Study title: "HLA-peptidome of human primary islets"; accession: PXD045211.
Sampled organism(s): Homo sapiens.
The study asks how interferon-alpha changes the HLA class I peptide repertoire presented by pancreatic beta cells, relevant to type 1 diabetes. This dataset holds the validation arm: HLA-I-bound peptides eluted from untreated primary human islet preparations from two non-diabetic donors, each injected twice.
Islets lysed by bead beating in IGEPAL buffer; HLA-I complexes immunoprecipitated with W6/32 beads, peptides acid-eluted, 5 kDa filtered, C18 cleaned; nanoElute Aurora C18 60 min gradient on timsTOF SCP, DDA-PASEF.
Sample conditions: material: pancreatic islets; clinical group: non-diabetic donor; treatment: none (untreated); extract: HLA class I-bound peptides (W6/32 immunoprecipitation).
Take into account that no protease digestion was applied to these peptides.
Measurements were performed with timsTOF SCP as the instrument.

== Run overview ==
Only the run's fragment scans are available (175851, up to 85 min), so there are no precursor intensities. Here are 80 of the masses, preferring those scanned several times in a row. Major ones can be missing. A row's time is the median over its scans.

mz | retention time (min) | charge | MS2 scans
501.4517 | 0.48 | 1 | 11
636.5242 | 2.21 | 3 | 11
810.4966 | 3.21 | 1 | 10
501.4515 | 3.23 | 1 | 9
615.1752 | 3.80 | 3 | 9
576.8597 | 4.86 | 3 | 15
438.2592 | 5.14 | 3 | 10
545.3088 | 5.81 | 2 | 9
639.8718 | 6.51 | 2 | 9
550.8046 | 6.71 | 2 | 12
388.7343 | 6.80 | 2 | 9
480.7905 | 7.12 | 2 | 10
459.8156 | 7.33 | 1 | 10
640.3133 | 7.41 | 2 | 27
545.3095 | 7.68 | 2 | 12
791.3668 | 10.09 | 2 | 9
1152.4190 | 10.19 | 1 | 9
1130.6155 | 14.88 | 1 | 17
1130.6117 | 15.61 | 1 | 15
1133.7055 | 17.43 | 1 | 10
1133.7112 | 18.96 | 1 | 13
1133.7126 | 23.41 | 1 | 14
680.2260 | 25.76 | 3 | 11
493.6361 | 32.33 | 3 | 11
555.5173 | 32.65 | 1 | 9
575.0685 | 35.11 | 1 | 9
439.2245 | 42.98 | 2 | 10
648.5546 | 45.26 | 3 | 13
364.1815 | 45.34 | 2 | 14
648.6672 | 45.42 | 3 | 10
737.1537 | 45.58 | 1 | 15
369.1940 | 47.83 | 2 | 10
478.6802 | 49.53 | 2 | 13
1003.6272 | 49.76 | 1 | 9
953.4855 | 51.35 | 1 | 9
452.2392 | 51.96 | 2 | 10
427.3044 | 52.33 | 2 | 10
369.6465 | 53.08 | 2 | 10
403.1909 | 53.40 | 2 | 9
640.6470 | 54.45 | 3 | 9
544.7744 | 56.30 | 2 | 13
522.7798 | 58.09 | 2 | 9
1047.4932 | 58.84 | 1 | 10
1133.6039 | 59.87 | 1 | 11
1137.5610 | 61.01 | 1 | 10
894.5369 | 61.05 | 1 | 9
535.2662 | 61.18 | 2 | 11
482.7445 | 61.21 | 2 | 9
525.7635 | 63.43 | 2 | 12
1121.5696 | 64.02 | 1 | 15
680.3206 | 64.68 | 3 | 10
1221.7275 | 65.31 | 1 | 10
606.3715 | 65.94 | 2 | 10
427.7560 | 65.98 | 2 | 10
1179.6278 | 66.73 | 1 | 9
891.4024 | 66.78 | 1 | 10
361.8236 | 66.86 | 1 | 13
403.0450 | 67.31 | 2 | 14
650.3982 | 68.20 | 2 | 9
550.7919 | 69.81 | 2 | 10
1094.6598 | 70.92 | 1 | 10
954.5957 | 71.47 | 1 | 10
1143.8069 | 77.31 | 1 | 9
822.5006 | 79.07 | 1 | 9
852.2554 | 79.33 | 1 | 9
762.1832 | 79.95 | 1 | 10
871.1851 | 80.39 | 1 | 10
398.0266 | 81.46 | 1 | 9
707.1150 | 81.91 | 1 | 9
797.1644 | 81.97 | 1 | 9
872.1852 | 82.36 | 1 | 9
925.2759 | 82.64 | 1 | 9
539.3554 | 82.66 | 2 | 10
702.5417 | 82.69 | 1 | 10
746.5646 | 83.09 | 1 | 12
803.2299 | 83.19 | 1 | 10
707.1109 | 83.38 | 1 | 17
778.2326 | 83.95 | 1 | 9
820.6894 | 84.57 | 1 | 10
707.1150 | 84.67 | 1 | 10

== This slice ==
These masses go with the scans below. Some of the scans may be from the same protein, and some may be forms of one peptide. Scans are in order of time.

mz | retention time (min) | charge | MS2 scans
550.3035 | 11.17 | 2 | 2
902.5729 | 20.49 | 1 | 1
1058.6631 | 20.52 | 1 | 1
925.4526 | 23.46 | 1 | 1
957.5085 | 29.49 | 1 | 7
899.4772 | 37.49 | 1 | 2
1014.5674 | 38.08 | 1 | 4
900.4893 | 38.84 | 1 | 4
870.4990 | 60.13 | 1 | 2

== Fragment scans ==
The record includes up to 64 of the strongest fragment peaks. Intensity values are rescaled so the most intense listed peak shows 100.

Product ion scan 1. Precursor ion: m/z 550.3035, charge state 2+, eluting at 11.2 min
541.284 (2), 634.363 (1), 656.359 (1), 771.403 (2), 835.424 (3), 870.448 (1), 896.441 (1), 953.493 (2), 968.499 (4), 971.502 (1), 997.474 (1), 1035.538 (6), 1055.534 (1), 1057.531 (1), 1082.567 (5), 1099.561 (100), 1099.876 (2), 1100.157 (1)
Assigned peaks: 656.359 (y5), 870.448 (y7 +VD), 971.502 (y8 +T), 968.499 (b8), 953.493 (y8-H2O)
ID: KTVDQHMKL (0.90)

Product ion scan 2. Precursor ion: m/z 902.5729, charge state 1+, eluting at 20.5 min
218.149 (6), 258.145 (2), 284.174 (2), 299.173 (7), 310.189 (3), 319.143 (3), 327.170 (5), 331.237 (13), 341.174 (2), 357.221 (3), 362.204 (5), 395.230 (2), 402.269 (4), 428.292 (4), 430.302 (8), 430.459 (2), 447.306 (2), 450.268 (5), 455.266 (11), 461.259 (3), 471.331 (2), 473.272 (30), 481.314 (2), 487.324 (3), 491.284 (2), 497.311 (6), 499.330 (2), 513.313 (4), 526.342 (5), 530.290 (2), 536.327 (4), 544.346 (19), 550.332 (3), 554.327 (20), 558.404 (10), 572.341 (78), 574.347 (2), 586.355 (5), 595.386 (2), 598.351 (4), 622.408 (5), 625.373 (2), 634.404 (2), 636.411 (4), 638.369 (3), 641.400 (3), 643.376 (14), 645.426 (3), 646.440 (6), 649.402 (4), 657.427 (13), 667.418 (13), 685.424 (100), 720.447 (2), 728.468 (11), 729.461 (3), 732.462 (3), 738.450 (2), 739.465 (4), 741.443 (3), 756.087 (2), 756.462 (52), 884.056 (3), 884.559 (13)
Assigned peaks: 218.149 (y2 +AK), 331.237 (y3 +L), 430.302 (y4 +V), 645.426 (y6 +SK), 732.462 (y7 +S), 258.145 (b3 +LGS), 473.272 (b5 +SK), 572.341 (b6 +V), 685.424 (b7 +L), 756.462 (b8 +A), 327.170 (b4-H2O), 455.266 (b5-H2O), 554.327 (b6-H2O), 667.418 (b7-H2O), 738.450 (b8-H2O), 544.346 (a6), 657.427 (a7), 728.468 (a8), 884.559 (p-H2O), 428.292 (SKVL internal), 729.461 (a8 M+1)
ID: LGSSKVLAK (0.99)

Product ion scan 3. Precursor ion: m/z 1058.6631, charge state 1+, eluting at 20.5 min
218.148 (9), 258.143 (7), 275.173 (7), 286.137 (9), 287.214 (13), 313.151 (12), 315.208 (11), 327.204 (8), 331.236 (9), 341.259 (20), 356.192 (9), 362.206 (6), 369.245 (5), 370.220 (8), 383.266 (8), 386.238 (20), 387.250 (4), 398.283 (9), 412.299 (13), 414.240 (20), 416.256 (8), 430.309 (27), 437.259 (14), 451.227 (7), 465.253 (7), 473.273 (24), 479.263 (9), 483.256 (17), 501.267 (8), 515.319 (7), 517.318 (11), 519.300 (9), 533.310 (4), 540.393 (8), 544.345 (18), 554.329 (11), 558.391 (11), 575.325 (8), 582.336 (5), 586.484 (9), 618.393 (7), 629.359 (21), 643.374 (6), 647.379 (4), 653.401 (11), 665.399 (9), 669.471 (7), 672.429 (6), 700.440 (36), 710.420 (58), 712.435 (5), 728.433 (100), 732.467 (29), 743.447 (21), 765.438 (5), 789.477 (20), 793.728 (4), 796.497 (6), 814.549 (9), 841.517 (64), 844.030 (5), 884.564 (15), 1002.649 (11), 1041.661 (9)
Relative to scan 2, the neutral mass is about 156.09 Da heavier. Shared peaks include that scan's y2, y3, y4 and y7. Shifted by that mass: scan 2's b3 to 414.240 (b5 here), b5 to 629.359 (b7 here), b6 to 728.433 (b8 here), b7 to 841.517 (b9 here).
Assigned peaks: 218.148 (y2 +AK), 331.236 (y3 +L), 430.309 (y4 +V), 558.391 (y5 +K), 732.467 (y7 +SS), 789.477 (y8 +G), 327.204 (b4), 414.240 (b5 +S), 501.267 (b6 +S), 629.359 (b7 +K), 728.433 (b8 +V), 841.517 (b9 +L), 412.299 (y4-H2O), 884.564 (y9-H2O), 483.256 (b6-H2O), 710.420 (b8-H2O), 386.238 (a5), 473.273 (a6), 700.440 (a8), 1041.661 (p-NH3), 258.143 (LGS internal), 315.208 (SKV internal), 341.259 (KVL internal)
ID: GVLGSSKVLAK (0.99)

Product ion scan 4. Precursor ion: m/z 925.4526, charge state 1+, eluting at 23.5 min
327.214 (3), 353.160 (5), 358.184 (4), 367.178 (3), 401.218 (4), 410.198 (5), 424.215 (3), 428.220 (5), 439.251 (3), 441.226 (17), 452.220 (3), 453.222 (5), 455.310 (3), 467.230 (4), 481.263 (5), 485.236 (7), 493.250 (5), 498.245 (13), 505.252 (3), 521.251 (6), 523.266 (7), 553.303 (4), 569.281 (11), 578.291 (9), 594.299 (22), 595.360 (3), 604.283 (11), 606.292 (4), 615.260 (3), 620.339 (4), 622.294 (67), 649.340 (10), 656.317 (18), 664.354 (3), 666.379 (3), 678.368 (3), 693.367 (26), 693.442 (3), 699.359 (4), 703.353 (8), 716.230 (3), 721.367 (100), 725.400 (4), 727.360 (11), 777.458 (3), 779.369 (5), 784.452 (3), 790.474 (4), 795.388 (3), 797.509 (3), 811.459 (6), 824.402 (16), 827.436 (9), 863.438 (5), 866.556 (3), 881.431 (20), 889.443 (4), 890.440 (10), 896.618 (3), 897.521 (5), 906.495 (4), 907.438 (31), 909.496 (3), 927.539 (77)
Assigned peaks: 441.226 (y3 +HVW), 498.245 (y4 +G), 569.281 (y5 +A), 656.317 (y6 +S), 727.360 (y7 +A), 824.402 (y8 +P), 428.220 (b5), 485.236 (b6 +G), 622.294 (b7 +H), 721.367 (b8 +V), 410.198 (b5-H2O), 467.230 (b6-H2O), 604.283 (b7-H2O), 703.353 (b8-H2O), 594.299 (a7), 693.367 (a8), 907.438 (p-H2O), 353.160 (SAGH internal), 521.251 (PASAGH internal)
ID: TPASAGHVW (0.99)

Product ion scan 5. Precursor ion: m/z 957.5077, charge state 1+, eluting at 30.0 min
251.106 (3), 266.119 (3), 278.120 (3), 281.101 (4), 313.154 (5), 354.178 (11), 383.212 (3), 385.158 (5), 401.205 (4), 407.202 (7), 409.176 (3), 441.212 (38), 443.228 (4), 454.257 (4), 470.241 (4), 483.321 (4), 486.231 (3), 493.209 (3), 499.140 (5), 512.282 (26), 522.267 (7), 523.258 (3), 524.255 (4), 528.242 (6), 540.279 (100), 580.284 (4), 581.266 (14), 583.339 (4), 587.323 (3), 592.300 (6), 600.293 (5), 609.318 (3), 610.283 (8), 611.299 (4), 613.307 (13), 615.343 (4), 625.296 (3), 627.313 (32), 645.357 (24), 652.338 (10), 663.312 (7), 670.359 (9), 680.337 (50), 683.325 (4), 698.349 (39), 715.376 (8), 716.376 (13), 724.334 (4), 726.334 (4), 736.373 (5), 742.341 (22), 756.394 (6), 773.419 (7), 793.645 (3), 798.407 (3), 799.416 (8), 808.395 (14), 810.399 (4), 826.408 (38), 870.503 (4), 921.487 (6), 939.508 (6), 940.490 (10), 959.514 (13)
Assigned peaks: 645.357 (y6), 773.419 (y7 +Q), 313.154 (b3 +SPQ), 441.212 (b4 +Q), 540.279 (b5 +V), 627.313 (b6 +S), 698.349 (b7 +A), 826.408 (b8 +Q), 401.205 (y4-NH3), 756.394 (y7-NH3), 522.267 (b5-H2O), 523.258 (b5-NH3), 610.283 (b6-NH3), 680.337 (b7-H2O), 808.395 (b8-H2O), 512.282 (a5), 670.359 (a7), 798.407 (a8), 354.178 (PQQ internal), 443.228 (QQVS internal)
ID: SPQQVSAQL (0.99)

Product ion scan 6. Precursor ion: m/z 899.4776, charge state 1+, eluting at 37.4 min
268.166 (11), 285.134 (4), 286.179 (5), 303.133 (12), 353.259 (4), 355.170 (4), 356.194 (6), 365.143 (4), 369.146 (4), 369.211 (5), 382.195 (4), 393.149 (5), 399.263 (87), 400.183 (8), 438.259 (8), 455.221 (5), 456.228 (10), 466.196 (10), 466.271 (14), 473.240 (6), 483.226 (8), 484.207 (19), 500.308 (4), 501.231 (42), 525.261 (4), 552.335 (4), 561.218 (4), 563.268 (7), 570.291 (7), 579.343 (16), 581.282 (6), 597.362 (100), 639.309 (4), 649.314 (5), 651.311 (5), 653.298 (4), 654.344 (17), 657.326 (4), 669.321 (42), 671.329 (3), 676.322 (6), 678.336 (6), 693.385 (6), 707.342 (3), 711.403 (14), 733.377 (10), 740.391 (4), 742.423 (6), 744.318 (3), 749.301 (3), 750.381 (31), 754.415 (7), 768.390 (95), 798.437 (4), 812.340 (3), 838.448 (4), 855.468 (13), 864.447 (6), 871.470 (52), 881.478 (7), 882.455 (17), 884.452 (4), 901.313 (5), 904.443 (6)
Assigned peaks: 399.263 (y4), 500.308 (y5 +T), 597.362 (y6 +P), 711.403 (y7 +N), 798.437 (y8 +S), 303.133 (b3 +TSN), 400.183 (b4 +P), 501.231 (b5 +T), 669.321 (b7 +PA), 768.390 (b8 +V), 484.207 (b5-NH3), 651.311 (b7-H2O), 750.381 (b8-H2O), 473.240 (a5), 740.391 (a8), 881.478 (p-H2O), 882.455 (p-NH3), 268.166 (PAV internal), 369.211 (TPAV internal), 466.271 (PTPAV internal)
ID: TSNPTPAVL (0.90)

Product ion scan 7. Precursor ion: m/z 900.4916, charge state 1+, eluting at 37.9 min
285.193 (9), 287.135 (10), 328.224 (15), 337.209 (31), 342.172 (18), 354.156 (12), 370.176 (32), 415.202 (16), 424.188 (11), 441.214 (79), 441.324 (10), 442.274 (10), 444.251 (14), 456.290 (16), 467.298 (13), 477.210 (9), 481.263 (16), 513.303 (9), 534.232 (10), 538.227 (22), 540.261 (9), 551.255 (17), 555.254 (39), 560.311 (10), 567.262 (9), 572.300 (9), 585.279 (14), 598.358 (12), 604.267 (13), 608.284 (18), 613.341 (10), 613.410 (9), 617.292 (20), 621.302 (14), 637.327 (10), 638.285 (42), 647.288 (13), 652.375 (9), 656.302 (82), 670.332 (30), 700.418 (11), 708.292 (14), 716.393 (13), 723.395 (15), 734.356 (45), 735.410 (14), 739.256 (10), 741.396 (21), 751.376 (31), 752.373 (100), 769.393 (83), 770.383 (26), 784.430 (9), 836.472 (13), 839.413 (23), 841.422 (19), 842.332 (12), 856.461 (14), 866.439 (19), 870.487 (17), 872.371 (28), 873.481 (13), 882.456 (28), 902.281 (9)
Assigned peaks: 716.393 (y7), 370.176 (b4), 441.214 (b5 +A), 555.254 (b6 +N), 656.302 (b7 +T), 769.393 (b8 +I), 328.224 (y3-H2O), 442.274 (y4-H2O), 513.303 (y5-H2O), 424.188 (b5-NH3), 538.227 (b6-NH3), 638.285 (b7-H2O), 751.376 (b8-H2O), 752.373 (b8-NH3), 741.396 (a8), 882.456 (p-H2O), 287.135 (ANT internal)
ID: SPNAANTIL (0.95)

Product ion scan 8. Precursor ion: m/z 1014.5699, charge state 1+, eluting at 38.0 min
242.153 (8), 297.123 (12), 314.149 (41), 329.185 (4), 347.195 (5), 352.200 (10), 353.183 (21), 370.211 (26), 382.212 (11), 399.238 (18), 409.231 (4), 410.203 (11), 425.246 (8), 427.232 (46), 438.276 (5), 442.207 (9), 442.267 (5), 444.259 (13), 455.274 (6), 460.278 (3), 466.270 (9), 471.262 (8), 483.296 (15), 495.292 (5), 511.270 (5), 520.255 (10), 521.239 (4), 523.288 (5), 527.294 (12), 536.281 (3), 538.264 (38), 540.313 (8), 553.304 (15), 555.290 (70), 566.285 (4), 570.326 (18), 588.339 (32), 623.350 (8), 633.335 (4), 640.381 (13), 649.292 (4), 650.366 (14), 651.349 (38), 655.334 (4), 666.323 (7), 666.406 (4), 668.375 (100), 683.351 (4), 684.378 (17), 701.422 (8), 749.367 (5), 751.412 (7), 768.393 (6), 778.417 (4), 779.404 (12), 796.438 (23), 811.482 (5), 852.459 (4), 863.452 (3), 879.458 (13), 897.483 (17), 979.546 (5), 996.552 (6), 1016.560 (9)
Assigned peaks: 347.195 (y3 +QTV), 460.278 (y4 +I), 588.339 (y5 +Q), 701.422 (y6 +I), 314.149 (b3 +GQQ), 427.232 (b4 +I), 555.290 (b5 +Q), 668.375 (b6 +I), 796.438 (b7 +Q), 897.483 (b8 +T), 329.185 (y3-H2O), 442.267 (y4-H2O), 570.326 (y5-H2O), 410.203 (b4-NH3), 538.264 (b5-NH3), 650.366 (b6-H2O), 651.349 (b6-NH3), 778.417 (b7-H2O), 779.404 (b7-NH3), 399.238 (a4), 527.294 (a5), 640.381 (a6), 996.552 (p-H2O), 242.153 (QI internal), 370.211 (QQI internal), 471.262 (QIQT internal), 483.296 (QIQI internal)
ID: GQQIQIQTV (0.99)

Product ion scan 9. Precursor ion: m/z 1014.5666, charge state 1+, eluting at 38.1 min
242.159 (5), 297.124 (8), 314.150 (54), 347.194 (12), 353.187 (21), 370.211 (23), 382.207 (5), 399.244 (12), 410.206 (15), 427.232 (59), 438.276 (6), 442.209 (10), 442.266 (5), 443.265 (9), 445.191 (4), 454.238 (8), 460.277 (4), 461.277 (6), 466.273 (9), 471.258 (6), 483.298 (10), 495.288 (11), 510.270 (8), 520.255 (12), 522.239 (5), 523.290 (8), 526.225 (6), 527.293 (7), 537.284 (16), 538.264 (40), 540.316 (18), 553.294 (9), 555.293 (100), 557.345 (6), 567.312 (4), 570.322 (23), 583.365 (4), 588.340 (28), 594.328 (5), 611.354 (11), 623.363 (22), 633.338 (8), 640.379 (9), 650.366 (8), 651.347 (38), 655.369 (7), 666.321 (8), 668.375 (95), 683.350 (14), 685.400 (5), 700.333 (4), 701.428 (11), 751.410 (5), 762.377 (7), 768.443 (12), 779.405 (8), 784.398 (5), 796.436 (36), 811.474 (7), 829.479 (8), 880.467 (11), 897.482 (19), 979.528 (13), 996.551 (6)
The same precursor as scan 8 and at about the same time. The peaks in common include scan 8's b5, b6, b7, b8, y3, y4, y5 and y6.
Assigned peaks: 347.194 (y3 +QTV), 460.277 (y4 +I), 588.340 (y5 +Q), 701.428 (y6 +I), 829.479 (y7 +Q), 314.150 (b3 +GQQ), 427.232 (b4 +I), 555.293 (b5 +Q), 668.375 (b6 +I), 796.436 (b7 +Q), 897.482 (b8 +T), 442.266 (y4-H2O), 570.322 (y5-H2O), 811.474 (y7-H2O), 410.206 (b4-NH3), 537.284 (b5-H2O), 538.264 (b5-NH3), 650.366 (b6-H2O), 651.347 (b6-NH3), 779.405 (b7-NH3), 880.467 (b8-NH3), 527.293 (a5), 640.379 (a6), 768.443 (a7), 996.551 (p-H2O), 370.211 (QQI internal), 471.258 (QIQT internal), 483.298 (QIQI internal)
ID: GQQIQIQTV (0.99)

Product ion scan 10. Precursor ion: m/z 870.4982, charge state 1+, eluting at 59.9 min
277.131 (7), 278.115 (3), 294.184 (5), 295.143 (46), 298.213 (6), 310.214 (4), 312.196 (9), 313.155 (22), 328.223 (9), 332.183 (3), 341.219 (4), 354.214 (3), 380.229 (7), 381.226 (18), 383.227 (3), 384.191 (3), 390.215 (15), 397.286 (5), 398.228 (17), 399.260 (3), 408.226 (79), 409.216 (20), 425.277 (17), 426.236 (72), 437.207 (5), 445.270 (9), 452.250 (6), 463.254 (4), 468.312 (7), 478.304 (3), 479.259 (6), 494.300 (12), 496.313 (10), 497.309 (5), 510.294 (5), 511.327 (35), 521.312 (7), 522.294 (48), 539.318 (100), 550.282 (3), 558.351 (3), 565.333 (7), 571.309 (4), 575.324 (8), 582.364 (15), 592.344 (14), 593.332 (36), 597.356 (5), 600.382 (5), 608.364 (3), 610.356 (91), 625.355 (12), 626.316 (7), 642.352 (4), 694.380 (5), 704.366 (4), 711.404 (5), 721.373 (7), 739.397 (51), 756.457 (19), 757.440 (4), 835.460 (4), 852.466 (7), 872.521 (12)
Assigned peaks: 332.183 (y3 +AEL), 445.270 (y4 +L), 558.351 (y5 +L), 756.457 (y7 +PT), 313.155 (b3 +NPT), 426.236 (b4 +L), 539.318 (b5 +L), 610.356 (b6 +A), 739.397 (b7 +E), 408.226 (b4-H2O), 409.216 (b4-NH3), 521.312 (b5-H2O), 522.294 (b5-NH3), 592.344 (b6-H2O), 593.332 (b6-NH3), 721.373 (b7-H2O), 511.327 (a5), 582.364 (a6), 711.404 (a7), 852.466 (p-H2O), 294.184 (PTL-H2O internal), 298.213 (LLA internal), 310.214 (TLL-H2O internal), 312.196 (PTL internal), 328.223 (TLL internal), 399.260 (TLLA internal), 425.277 (PTLL internal), 496.313 (PTLLA internal), 625.355 (PTLLAE internal), 497.309 (PTLLA internal M+1)
ID: NPTLLAEL (0.99)

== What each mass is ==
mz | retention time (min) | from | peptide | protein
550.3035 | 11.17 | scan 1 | KTVDQHMKL | QRICH1
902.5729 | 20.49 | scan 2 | LGSSKVLAK | AGPAT3
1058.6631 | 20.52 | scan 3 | GVLGSSKVLAK | AGPAT3
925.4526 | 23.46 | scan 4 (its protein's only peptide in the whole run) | TPASAGHVW | SOX9 (rests on one peptide)
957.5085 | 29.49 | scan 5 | SPQQVSAQL | QRICH1
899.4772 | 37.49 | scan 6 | TSNPTPAVL | FCHO2
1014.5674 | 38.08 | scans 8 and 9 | GQQIQIQTV | QRICH1
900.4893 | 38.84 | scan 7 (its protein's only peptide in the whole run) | SPNAANTIL | RCOR3 (rests on one peptide)
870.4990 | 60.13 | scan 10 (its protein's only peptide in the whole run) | NPTLLAEL | DTNA (or a close relative) (rests on one peptide)

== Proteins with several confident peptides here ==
- Scans 1, 5, 8 and 9: 3 peptides of Transcriptional regulator QRICH1 (QRICH1, Q2TAL8). These scans cover residues 111-119, 208-216 and 637-645 of its 776 residues.
- Scans 2 and 3: 2 peptides of 1-acyl-sn-glycerol-3-phosphate acyltransferase gamma (AGPAT3, Q9NRZ7). These scans cover residues 113-123 of its 376 residues.